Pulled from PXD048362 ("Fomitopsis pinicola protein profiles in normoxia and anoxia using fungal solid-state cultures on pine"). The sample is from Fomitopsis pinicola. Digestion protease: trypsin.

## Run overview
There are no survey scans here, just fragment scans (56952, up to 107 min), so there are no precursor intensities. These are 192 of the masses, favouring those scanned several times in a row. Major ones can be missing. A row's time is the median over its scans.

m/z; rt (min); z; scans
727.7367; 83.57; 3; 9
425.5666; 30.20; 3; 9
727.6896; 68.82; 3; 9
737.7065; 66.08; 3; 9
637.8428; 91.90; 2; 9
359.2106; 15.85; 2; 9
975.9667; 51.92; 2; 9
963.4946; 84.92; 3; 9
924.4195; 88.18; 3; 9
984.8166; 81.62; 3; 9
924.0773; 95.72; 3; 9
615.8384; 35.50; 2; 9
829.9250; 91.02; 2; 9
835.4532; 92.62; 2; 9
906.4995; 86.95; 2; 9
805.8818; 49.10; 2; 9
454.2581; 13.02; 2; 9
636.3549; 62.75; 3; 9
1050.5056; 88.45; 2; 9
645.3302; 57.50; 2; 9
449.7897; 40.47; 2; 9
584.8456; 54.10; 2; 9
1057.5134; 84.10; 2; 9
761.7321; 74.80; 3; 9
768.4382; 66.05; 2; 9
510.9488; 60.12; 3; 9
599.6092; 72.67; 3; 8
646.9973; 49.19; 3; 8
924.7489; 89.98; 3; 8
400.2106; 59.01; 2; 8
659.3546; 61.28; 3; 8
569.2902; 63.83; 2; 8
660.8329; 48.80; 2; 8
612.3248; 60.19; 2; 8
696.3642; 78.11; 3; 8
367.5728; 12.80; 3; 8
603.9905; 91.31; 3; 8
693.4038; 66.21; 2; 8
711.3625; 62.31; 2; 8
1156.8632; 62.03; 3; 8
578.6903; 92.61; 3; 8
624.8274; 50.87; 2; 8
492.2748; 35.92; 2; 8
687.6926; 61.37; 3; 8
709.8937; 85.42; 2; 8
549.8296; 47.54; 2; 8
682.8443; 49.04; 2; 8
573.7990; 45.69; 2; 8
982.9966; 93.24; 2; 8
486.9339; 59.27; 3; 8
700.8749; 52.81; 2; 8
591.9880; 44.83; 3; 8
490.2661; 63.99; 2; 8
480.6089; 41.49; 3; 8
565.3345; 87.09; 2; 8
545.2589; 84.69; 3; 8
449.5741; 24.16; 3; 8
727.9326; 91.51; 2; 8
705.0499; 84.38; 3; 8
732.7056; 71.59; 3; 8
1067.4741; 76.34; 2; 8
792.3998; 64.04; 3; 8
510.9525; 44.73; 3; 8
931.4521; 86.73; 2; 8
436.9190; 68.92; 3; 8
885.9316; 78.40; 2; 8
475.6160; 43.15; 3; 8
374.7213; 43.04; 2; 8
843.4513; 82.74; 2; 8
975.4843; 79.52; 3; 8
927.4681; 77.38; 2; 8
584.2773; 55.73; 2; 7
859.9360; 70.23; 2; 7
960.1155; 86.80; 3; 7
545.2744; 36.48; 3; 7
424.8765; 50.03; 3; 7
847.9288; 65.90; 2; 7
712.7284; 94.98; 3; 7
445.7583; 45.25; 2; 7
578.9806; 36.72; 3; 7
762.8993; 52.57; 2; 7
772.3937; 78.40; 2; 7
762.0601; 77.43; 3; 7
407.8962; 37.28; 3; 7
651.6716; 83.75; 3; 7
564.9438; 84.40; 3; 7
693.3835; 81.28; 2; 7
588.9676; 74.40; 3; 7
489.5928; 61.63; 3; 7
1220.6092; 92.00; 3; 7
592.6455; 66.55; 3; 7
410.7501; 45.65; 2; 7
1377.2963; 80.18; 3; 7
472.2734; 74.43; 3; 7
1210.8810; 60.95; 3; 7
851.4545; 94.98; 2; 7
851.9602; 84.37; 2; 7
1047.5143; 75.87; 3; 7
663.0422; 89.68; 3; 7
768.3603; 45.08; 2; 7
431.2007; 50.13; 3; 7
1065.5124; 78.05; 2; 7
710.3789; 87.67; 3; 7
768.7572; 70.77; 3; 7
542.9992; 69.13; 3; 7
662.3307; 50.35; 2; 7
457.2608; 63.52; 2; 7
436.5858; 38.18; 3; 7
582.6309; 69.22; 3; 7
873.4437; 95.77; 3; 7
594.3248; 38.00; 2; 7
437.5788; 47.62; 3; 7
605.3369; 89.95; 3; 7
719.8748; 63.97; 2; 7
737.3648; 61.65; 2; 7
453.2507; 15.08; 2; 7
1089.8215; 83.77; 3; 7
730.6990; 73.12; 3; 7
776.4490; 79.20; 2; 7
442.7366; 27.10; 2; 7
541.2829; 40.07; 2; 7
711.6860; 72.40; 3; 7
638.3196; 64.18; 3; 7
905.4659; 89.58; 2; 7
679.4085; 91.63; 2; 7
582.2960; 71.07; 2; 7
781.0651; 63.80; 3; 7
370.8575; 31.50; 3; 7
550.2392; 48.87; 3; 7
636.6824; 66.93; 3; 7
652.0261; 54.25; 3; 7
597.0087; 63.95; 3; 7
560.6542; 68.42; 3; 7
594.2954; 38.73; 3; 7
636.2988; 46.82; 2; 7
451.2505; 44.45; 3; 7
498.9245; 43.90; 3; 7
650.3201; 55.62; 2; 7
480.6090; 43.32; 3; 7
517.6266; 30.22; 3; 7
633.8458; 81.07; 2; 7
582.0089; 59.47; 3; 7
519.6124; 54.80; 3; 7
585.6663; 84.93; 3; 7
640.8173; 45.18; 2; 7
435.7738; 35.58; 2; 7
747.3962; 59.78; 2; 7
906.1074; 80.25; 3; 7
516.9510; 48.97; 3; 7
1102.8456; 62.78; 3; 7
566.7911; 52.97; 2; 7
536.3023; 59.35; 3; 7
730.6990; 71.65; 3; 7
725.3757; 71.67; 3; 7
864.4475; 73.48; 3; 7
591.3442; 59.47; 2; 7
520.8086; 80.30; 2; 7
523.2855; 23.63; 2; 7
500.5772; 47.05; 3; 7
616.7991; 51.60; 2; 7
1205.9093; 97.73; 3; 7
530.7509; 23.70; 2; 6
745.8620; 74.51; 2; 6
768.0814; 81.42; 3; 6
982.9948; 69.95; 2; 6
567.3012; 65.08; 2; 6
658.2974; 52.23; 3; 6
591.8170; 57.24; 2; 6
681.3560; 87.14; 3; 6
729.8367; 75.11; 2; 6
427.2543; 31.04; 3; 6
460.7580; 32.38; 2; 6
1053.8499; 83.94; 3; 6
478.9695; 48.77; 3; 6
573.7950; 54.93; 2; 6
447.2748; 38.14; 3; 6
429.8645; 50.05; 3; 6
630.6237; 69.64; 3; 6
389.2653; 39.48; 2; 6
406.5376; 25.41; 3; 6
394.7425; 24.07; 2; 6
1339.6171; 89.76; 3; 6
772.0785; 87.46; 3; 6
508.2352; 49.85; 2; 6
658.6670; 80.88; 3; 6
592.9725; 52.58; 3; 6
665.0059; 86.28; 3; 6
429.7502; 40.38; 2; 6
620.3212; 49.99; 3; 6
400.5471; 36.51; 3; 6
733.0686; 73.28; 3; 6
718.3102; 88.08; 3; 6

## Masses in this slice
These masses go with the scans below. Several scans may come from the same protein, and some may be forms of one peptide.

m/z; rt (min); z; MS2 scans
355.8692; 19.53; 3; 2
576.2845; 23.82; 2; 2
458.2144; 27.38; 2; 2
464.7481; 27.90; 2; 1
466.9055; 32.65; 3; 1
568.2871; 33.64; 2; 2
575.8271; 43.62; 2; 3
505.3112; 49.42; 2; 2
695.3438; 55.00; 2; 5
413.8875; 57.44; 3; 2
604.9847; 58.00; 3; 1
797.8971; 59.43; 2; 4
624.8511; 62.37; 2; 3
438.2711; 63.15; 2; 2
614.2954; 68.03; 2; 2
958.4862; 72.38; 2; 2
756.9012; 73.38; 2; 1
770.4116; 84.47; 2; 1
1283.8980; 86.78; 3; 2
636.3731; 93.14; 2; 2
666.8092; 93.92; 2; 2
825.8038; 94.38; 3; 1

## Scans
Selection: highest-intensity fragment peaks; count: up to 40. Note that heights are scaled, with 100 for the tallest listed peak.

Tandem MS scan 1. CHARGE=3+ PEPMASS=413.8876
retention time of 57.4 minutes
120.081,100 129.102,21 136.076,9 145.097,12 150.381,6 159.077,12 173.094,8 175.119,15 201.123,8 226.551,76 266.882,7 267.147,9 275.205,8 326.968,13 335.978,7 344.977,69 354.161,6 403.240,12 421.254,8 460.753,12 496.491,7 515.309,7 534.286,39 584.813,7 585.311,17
Proposed sequence: ATFDRLDVFR
Match confidence: confident, 99%
Interpreted peaks:
| m/z | ion |
|---|---|
| 120.081 | imm F |
| 145.097 | a2 |
| 173.094 | b2 |
| 175.119 | y1 |
| 403.240 | y6 2+ |
| 421.254 | y3 |
| 460.753 | y7 2+ |
| 534.286 | y8 2+ |
| 584.813 | y9 2+ |

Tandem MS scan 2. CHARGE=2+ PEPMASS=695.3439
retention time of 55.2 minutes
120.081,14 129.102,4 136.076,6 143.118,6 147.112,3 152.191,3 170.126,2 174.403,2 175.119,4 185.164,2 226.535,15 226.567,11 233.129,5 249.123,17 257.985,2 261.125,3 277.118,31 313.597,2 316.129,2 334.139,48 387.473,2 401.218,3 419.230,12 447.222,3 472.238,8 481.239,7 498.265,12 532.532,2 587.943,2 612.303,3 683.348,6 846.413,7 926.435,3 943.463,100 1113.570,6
Proposed sequence: FEGIPYANPPER
Match confidence: confident, 99%
Interpreted peaks:
| m/z | ion |
|---|---|
| 120.081 | imm F |
| 136.076 | imm Y |
| 175.119 | y1 |
| 233.129 | internal PY-CO |
| 249.123 | a2 |
| 261.125 | internal PY |
| 277.118 | b2 |
| 316.129 | b3-H2O |
| 334.139 | b3 |
| 401.218 | y3 |
| 419.230 | a4 |
| 447.222 | b4 |
| 472.238 | y8 2+ |
| 481.239 | y4-NH3 |
| 498.265 | y4 |
| 612.303 | y5 |
| 683.348 | y6 |
| 846.413 | y7 |
| 926.435 | y8-NH3 |
| 943.463 | y8 |
| 1113.570 | y10 |

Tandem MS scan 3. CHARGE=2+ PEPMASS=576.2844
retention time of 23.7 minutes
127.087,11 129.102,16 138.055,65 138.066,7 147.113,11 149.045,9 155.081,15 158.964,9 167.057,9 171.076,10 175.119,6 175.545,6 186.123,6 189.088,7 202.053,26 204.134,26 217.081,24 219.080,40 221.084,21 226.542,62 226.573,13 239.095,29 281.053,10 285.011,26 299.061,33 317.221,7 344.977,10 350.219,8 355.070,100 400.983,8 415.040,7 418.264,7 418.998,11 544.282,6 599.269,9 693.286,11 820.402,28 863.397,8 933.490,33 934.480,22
Proposed sequence: AM(ox)LGSEETIGK
Match confidence: confident, 99%
Interpreted peaks:
| m/z | ion |
|---|---|
| 129.102 | y1-H2O |
| 147.113 | y1 |
| 155.081 | b2-CH4SO |
| 186.123 | y2-H2O |
| 204.134 | y2 |
| 219.080 | b2 |
| 317.221 | y3 |
| 418.264 | y4 |
| 544.282 | p-CH4SO 2+ |
| 820.402 | y8 |
| 933.490 | y9 |

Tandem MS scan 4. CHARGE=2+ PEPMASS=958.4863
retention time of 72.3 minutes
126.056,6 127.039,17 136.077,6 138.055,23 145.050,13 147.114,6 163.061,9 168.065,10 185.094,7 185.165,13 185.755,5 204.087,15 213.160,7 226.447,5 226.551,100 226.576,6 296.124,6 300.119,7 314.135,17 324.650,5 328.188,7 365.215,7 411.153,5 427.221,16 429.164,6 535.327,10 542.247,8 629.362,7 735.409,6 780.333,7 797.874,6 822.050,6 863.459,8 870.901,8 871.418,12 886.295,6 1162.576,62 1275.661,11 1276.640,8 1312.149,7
Proposed sequence: VLDPSELPSDQEAGIAFK
Match confidence: confident, 99%
Interpreted peaks:
| m/z | ion |
|---|---|
| 147.114 | y1 |
| 185.165 | a2 |
| 213.160 | b2 |
| 296.124 | internal PSE-H2O |
| 300.119 | internal DPS |
| 314.135 | internal PSE |
| 328.188 | b3 |
| 365.215 | y3 |
| 427.221 | internal PSEL |
| 429.164 | internal DPSE |
| 535.327 | y5 |
| 735.409 | y7 |
| 863.459 | y8 |
| 1162.576 | y11 |
| 1275.661 | y12 |

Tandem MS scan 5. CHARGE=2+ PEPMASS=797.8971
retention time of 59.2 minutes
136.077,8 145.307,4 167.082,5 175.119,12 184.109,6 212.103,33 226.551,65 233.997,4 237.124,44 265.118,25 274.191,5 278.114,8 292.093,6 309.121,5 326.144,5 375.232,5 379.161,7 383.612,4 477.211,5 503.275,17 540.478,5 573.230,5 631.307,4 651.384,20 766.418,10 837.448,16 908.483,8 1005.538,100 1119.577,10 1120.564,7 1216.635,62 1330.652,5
Proposed sequence: TYNPNPAADYLTVR
Match confidence: confident, 99%
Interpreted peaks:
| m/z | ion |
|---|---|
| 136.077 | imm Y |
| 175.119 | y1 |
| 184.109 | internal NP-CO |
| 212.103 | internal NP |
| 237.124 | a2 |
| 265.118 | b2 |
| 274.191 | y2 |
| 278.114 | internal YN |
| 326.144 | internal NPN |
| 375.232 | y3 |
| 379.161 | b3 |
| 503.275 | y9 2+ |
| 573.230 | b5-NH3 |
| 631.307 | internal PAADYL |
| 651.384 | y5 |
| 766.418 | y6 |
| 837.448 | y7 |
| 908.483 | y8 |
| 1005.538 | y9 |
| 1119.577 | y10 |
| 1216.635 | y11 |

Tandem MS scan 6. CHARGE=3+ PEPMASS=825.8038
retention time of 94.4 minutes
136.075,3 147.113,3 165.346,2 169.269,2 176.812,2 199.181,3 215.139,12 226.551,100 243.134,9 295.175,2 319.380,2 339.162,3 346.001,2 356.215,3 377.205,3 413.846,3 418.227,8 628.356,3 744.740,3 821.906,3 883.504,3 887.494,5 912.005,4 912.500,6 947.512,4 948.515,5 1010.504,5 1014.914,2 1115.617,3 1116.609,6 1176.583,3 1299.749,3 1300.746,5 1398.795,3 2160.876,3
Proposed sequence: ILQNLAGGPNVVALLDVVRDPSSK
Match confidence: fairly confident, 90%
Interpreted peaks:
| m/z | ion |
|---|---|
| 147.113 | y1 |
| 199.181 | a2 |
| 418.227 | y4 |
| 883.504 | y17 2+ |
| 887.494 | y8 |
| 912.005 | y18 2+ |
| 912.500 | y18 2+ M+1 |
| 947.512 | y19 2+ |
| 1115.617 | y10 |
| 1116.609 | y22-NH3 2+ |
| 1299.749 | y12 |
| 1300.746 | y12 M+1 |
| 1398.795 | y13 |

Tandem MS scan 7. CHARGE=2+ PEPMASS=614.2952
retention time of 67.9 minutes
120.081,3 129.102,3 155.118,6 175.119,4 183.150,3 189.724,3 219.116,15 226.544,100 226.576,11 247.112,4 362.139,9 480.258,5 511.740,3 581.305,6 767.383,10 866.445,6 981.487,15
Proposed sequence: M(ox)VDVWTSFAR
Match confidence: confident, 99%
Interpreted peaks:
| m/z | ion |
|---|---|
| 120.081 | imm F |
| 175.119 | y1 |
| 219.116 | a2 |
| 247.112 | b2 |
| 362.139 | b3 |
| 480.258 | y4 |
| 581.305 | y5 |
| 767.383 | y6 |
| 981.487 | y8 |

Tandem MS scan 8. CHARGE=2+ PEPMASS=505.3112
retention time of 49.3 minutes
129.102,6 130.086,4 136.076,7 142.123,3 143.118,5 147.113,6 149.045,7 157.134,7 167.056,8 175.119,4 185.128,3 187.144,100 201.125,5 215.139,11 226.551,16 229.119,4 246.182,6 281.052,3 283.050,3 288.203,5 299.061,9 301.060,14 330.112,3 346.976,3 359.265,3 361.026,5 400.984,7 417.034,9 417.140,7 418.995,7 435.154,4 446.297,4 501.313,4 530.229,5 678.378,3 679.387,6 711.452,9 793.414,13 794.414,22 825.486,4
Proposed sequence: ALNPLLVNR
Match confidence: fairly confident, 90%
Interpreted peaks:
| m/z | ion |
|---|---|
| 157.134 | a2 |
| 175.119 | y1 |
| 185.128 | b2 |
| 501.313 | y4 |
| 711.452 | y6 |
| 825.486 | y7 |

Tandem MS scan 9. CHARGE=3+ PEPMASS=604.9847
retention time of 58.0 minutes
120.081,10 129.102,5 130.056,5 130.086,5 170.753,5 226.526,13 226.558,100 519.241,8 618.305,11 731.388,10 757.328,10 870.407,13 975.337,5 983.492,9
Proposed sequence: RGENDGQLLVLVSC(cam)PR
Match confidence: fairly confident, 90%
Interpreted peaks:
| m/z | ion |
|---|---|
| 519.241 | y4 |
| 618.305 | y5 |
| 731.388 | y6 |
| 757.328 | b7 |
| 870.407 | b8 |
| 983.492 | b9 |

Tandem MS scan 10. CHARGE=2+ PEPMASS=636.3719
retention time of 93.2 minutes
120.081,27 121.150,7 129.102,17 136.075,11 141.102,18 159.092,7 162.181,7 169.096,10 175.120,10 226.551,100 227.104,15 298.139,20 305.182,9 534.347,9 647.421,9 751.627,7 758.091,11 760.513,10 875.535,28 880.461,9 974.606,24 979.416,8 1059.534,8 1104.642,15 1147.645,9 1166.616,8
Proposed sequence: APEVDLILVFR
Match confidence: confident, 99%
Interpreted peaks:
| m/z | ion |
|---|---|
| 120.081 | imm F |
| 141.102 | a2 |
| 169.096 | b2 |
| 175.120 | y1 |
| 298.139 | b3 |
| 534.347 | y4 |
| 647.421 | y5 |
| 760.513 | y6 |
| 875.535 | y7 |
| 974.606 | y8 |

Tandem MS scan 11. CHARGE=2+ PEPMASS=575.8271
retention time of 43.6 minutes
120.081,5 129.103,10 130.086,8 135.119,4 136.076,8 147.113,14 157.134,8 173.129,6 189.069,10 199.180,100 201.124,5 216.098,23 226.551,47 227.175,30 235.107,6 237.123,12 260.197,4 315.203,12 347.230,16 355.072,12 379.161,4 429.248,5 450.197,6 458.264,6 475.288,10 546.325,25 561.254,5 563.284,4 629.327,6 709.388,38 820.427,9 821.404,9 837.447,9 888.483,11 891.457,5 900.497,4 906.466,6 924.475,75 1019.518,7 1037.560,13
Proposed sequence: LLSQYAQSLK
Match confidence: confident, 99%
Interpreted peaks:
| m/z | ion |
|---|---|
| 129.103 | y1-H2O |
| 130.086 | y1-NH3 |
| 136.076 | imm Y |
| 147.113 | y1 |
| 173.129 | internal LS-CO |
| 199.180 | a2 |
| 201.124 | internal LS |
| 216.098 | internal SQ |
| 227.175 | b2 |
| 235.107 | internal YA |
| 260.197 | y2 |
| 347.230 | y3 |
| 379.161 | internal SQY |
| 450.197 | internal SQYA |
| 458.264 | y4-NH3 |
| 475.288 | y4 |
| 546.325 | y5 |
| 709.388 | y6 |
| 820.427 | y7-NH3 |
| 837.447 | y7 |
| 891.457 | b8 |
| 906.466 | y8-H2O |
| 924.475 | y8 |
| 1037.560 | y9 |

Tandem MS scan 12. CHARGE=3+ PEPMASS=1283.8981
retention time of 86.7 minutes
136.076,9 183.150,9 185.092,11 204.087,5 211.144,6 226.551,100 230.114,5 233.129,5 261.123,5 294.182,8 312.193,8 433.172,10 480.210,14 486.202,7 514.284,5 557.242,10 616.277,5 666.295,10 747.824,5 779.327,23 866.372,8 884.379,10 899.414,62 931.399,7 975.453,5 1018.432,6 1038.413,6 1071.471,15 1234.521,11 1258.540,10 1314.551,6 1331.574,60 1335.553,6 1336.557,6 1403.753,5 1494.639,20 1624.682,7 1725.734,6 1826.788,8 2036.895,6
Proposed sequence: SYQTPGYSPNYPVC(cam)EAPITTEYPYGDPSEEYFK
Match confidence: fairly confident, 90%
Interpreted peaks:
| m/z | ion |
|---|---|
| 136.076 | imm Y |
| 183.150 | internal PI-CO |
| 185.092 | internal SP |
| 211.144 | internal PI |
| 230.114 | internal QT |
| 233.129 | internal YP-CO |
| 261.123 | internal YP |
| 294.182 | y2 |
| 312.193 | internal PIT |
| 433.172 | internal PYGD |
| 480.210 | b4 |
| 486.202 | internal PVC(cam)E |
| 557.242 | internal PVC(cam)EA |
| 616.277 | b6-H2O |
| 666.295 | y11 2+ |
| 747.824 | y12 2+ |
| 779.327 | b7-H2O |
| 866.372 | b8-H2O |
| 884.379 | b8 |
| 899.414 | y7 |
| 1071.471 | y9 |
| 1234.521 | y10 |
| 1258.540 | b11 |
| 1314.551 | y11-NH3 |
| 1331.574 | y11 |
| 1494.639 | y12 |
| 1725.734 | b15-H2O |

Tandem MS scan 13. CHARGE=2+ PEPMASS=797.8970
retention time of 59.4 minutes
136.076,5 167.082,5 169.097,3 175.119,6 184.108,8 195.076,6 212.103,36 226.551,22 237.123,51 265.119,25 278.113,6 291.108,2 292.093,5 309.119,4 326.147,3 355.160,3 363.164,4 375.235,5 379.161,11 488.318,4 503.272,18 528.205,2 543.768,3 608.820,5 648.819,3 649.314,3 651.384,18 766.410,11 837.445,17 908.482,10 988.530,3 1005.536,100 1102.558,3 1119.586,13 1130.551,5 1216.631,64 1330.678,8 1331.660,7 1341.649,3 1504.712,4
Same precursor as scan 5 and at about the same time. The peaks in common include that scan's y5, y6, y7, y8, y9, y9 2+, y10 and y11.
Proposed sequence: TYNPNPAADYLTVR
Match confidence: confident, 99%
Interpreted peaks:
| m/z | ion |
|---|---|
| 136.076 | imm Y |
| 169.097 | internal PA |
| 175.119 | y1 |
| 184.108 | internal NP-CO |
| 212.103 | internal NP |
| 237.123 | a2 |
| 265.119 | b2 |
| 278.113 | internal YN |
| 326.147 | internal NPN |
| 355.160 | internal PAAD |
| 375.235 | y3 |
| 379.161 | b3 |
| 488.318 | y4 |
| 503.272 | y9 2+ |
| 608.820 | y11 2+ |
| 651.384 | y5 |
| 766.410 | y6 |
| 837.445 | y7 |
| 908.482 | y8 |
| 1005.536 | y9 |
| 1102.558 | y10-NH3 |
| 1119.586 | y10 |
| 1216.631 | y11 |
| 1330.678 | y12 |

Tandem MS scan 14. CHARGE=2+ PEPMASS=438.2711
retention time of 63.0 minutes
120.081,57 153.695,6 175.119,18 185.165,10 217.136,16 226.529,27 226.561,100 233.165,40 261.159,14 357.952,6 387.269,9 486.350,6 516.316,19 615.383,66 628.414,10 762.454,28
Proposed sequence: LFVELVR
Match confidence: confident, 99%
Interpreted peaks:
| m/z | ion |
|---|---|
| 120.081 | imm F |
| 175.119 | y1 |
| 233.165 | a2 |
| 261.159 | b2 |
| 387.269 | y3 |
| 516.316 | y4 |
| 615.383 | y5 |
| 762.454 | y6 |

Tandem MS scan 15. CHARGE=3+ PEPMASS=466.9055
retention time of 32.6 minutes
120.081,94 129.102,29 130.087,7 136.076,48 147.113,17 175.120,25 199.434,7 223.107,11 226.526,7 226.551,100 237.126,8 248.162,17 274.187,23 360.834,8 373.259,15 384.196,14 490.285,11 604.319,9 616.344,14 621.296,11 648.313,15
Proposed sequence: FTRNEFNLETK
Match confidence: confident, 99%
Interpreted peaks:
| m/z | ion |
|---|---|
| 120.081 | imm F |
| 129.102 | y1-H2O |
| 130.087 | y1-NH3 |
| 147.113 | y1 |
| 248.162 | y2 |
| 490.285 | y4 |
| 648.313 | b5 |

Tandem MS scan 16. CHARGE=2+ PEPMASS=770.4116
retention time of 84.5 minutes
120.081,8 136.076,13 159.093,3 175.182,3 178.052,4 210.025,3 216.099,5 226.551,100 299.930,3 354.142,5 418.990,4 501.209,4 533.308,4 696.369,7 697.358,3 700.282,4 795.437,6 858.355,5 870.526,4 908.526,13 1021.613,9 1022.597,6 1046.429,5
Proposed sequence: EGQGFILVYSIASR
Match confidence: fairly confident, 90%
Interpreted peaks:
| m/z | ion |
|---|---|
| 120.081 | imm F |
| 136.076 | imm Y |
| 354.142 | b4-H2O |
| 501.209 | b5-H2O |
| 533.308 | y5 |
| 696.369 | y6 |
| 795.437 | y7 |
| 908.526 | y8 |
| 1021.613 | y9 |

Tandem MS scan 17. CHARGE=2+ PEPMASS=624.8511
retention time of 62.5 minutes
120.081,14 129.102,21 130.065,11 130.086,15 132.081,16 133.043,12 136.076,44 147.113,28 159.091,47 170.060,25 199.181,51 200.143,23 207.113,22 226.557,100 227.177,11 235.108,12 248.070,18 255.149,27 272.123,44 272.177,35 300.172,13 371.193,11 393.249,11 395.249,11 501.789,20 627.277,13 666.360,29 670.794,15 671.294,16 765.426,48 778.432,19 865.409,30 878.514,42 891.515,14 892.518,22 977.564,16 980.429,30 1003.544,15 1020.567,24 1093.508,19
Proposed sequence: GDVVIVTINYR
Match confidence: fairly confident, 90%
Interpreted peaks:
| m/z | ion |
|---|---|
| 136.076 | imm Y |
| 272.123 | b3 |
| 371.193 | b4 |
| 666.360 | y5 |
| 765.426 | y6 |
| 878.514 | y7 |
| 977.564 | y8 |

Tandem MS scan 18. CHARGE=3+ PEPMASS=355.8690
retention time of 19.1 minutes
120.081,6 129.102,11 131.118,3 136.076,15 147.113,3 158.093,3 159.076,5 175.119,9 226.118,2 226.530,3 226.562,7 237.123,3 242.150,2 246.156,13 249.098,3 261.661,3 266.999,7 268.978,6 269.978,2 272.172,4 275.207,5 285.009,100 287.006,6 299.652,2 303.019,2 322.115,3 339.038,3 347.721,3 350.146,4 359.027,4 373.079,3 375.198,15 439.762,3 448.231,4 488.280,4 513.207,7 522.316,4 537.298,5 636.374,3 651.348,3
Proposed sequence: LQSTVFDKK
Match confidence: fairly confident, 90%
Interpreted peaks:
| m/z | ion |
|---|---|
| 120.081 | imm F |
| 129.102 | y1-H2O |
| 147.113 | y1 |
| 242.150 | b2 |
| 275.207 | y2 |
| 537.298 | y4 |
| 636.374 | y5 |

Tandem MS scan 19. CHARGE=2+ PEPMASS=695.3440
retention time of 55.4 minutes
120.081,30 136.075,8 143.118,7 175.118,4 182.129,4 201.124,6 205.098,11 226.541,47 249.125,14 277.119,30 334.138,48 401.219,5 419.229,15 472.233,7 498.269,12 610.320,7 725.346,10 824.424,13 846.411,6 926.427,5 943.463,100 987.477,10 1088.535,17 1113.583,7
Same precursor as scan 2 and at about the same time. Recurring here: scan 2's b3, y1, y3, y4, y7, y8, y8 2+ and y10.
Proposed sequence: FEGIPYANPPER
Match confidence: confident, 99%
Interpreted peaks:
| m/z | ion |
|---|---|
| 120.081 | imm F |
| 136.075 | imm Y |
| 175.118 | y1 |
| 249.125 | a2 |
| 277.119 | b2 |
| 334.138 | b3 |
| 401.219 | y3 |
| 472.233 | y8 2+ |
| 498.269 | y4 |
| 846.411 | y7 |
| 926.427 | y8-NH3 |
| 943.463 | y8 |
| 1113.583 | y10 |

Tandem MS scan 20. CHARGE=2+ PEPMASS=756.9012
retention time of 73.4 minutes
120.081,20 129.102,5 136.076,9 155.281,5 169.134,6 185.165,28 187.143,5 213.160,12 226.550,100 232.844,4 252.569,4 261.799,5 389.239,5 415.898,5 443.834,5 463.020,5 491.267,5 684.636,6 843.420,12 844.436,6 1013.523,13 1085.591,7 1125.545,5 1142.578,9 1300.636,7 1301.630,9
Proposed sequence: VLGTEGLYQYIEK
Match confidence: fairly confident, 90%
Interpreted peaks:
| m/z | ion |
|---|---|
| 129.102 | y1-H2O |
| 136.076 | imm Y |
| 185.165 | a2 |
| 213.160 | b2 |
| 389.239 | y3 |
| 843.420 | y6 |
| 1013.523 | y8 |
| 1125.545 | y9-NH3 |
| 1142.578 | y9 |
| 1300.636 | y11 |
| 1301.630 | y11 M+1 |

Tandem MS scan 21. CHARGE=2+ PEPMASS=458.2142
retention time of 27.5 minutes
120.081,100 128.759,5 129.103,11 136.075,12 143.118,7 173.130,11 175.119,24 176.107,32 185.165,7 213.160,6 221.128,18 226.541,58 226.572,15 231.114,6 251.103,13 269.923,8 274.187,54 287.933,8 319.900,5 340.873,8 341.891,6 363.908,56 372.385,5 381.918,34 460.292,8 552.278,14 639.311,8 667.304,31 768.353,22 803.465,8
Proposed sequence: FTDYDVR
Match confidence: fairly confident, 90%
Interpreted peaks:
| m/z | ion |
|---|---|
| 120.081 | imm F |
| 136.075 | imm Y |
| 175.119 | y1 |
| 221.128 | a2 |
| 231.114 | b2-H2O |
| 274.187 | y2 |
| 552.278 | y4 |
| 667.304 | y5 |
| 768.353 | y6 |

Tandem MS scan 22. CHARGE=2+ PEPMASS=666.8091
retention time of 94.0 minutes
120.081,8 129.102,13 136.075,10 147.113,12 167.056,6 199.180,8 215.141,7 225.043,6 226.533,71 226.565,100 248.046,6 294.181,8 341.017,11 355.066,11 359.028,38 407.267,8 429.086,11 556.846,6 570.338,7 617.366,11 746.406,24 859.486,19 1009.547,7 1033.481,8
Proposed sequence: (ac)-AEGSNFDYLFK
Match confidence: fairly confident, 90%
Interpreted peaks:
| m/z | ion |
|---|---|
| 120.081 | imm F |
| 129.102 | y1-H2O |
| 136.075 | imm Y |
| 147.113 | y1 |
| 294.181 | y2 |
| 407.267 | y3 |
| 570.338 | y4 |
| 1033.481 | y8 |

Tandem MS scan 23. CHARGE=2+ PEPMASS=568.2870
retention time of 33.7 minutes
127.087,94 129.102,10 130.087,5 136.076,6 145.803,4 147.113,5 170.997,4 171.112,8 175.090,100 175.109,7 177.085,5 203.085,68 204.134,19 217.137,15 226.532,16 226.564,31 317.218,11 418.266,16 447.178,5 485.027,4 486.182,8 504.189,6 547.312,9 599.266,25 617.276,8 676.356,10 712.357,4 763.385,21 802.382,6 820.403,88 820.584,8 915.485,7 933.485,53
Compared with scan 3, the neutral mass is about 15.99 Da lighter. Recurring here: that scan's y1, y2, y3, y4, y8 and y9. Moved by the same mass: that scan's b2 to 203.085.
Proposed sequence: AMLGSEETIGK
Match confidence: confident, 99%
Interpreted peaks:
| m/z | ion |
|---|---|
| 129.102 | y1-H2O |
| 130.087 | y1-NH3 |
| 147.113 | y1 |
| 171.112 | internal LG |
| 175.090 | a2 |
| 203.085 | b2 |
| 204.134 | y2 |
| 317.218 | y3 |
| 418.266 | y4 |
| 547.312 | y5 |
| 676.356 | y6 |
| 763.385 | y7 |
| 820.403 | y8 |
| 915.485 | y9-H2O |
| 933.485 | y9 |

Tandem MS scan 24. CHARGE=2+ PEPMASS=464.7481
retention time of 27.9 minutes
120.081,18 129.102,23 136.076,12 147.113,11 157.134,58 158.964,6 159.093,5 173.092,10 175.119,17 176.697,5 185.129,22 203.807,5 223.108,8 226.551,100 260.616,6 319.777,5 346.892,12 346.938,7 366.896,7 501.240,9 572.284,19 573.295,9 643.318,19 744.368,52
Proposed sequence: AITAAYYR
Match confidence: confident, 99%
Interpreted peaks:
| m/z | ion |
|---|---|
| 136.076 | imm Y |
| 157.134 | a2 |
| 173.092 | internal TA |
| 175.119 | y1 |
| 185.129 | b2 |
| 501.240 | y3 |
| 572.284 | y4 |
| 643.318 | y5 |
| 744.368 | y6 |

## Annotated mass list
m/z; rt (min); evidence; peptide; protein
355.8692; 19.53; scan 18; LQSTVFDKK; Translationally-controlled tumor protein homolog (S8EHU9)
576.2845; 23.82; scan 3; AM(ox)LGSEETIGK; Carboxylic ester hydrolase (S8FFC3)
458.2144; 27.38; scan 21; FTDYDVR; Casein kinase II subunit alpha (S8FLA8)
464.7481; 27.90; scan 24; AITAAYYR; Ras-domain-containing protein (A0A165R2R7)
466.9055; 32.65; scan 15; FTRNEFNLETK; Ras-domain-containing protein (A0A165R2R7)
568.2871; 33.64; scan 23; AMLGSEETIGK; Carboxylic ester hydrolase (S8FFC3)
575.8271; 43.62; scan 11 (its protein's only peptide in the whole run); LLSQYAQSLK; T-complex protein 1 subunit delta (A0A165RZ13) (rests on one peptide)
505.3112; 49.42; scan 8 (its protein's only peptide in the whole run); ALNPLLVNR; N-terminal of MaoC-like dehydratase domain-containing protein (S8E578) (rests on one peptide)
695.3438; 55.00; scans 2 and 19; FEGIPYANPPER; Carboxylic ester hydrolase (S8FFC3)
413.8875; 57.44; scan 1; ATFDRLDVFR; Ras protein (S8E1S3)
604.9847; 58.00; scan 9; RGENDGQLLVLVSC(cam)PR; DUF590-domain-containing protein (S8FS07)
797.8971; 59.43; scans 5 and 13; TYNPNPAADYLTVR; Carboxylic ester hydrolase (S8FFC3)
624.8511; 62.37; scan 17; GDVVIVTINYR; Carboxylic ester hydrolase (S8FFC3)
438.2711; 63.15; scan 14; LFVELVR; Ras protein (S8E1S3)
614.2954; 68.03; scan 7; M(ox)VDVWTSFAR; Carboxylic ester hydrolase (S8FFC3)
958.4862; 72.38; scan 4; VLDPSELPSDQEAGIAFK; FAD dependent oxidoreductase domain-containing protein (S8G0B1)
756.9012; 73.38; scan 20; VLGTEGLYQYIEK; Casein kinase II subunit alpha (S8FLA8)
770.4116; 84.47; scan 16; EGQGFILVYSIASR; Ras protein (S8E1S3)
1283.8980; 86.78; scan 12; SYQTPGYSPNYPVC(cam)EAPITTEYPYGDPSEEYFK; Carboxylic ester hydrolase (S8FFC3)
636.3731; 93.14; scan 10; APEVDLILVFR; DUF590-domain-containing protein (S8FS07)
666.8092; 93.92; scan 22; (ac)-AEGSNFDYLFK; Ras-domain-containing protein (A0A165R2R7)
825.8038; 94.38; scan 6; ILQNLAGGPNVVALLDVVRDPSSK; Casein kinase II subunit alpha (S8FLA8)

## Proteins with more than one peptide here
- Scans 1, 14 and 16: 3 peptides of Ras protein (FOMPIDRAFT_1024347, S8E1S3, Fomitopsis schrenkii). These scans cover residues 74-97 and 155-161 of its 200 residues.
- Scans 2, 3, 5, 7, 12, 13, 17, 19 and 23: 6 peptides of Carboxylic ester hydrolase (FOMPIDRAFT_147026, S8FFC3, Fomitopsis schrenkii). These scans cover residues 86-97, 183-193, 251-261, 452-484 and 515-538 of its 595 residues.
- Scans 6, 20 and 21: 3 peptides of Casein kinase II subunit alpha (FOMPIDRAFT_1024335, S8FLA8, Fomitopsis schrenkii). These scans cover residues 85-108, 129-135 and 249-261 of its 343 residues.
- Scans 9 and 10: 2 peptides of DUF590-domain-containing protein (FOMPIDRAFT_1049266, S8FS07, Fomitopsis schrenkii). These scans cover residues 2-12 and 53-68 of its 751 residues.
- Scans 15, 22 and 24: 3 peptides of Ras-domain-containing protein (DAEQUDRAFT_725863, A0A165R2R7, Daedalea quercina). These scans cover residues 2-12, 30-40 and 74-81 of its 212 residues.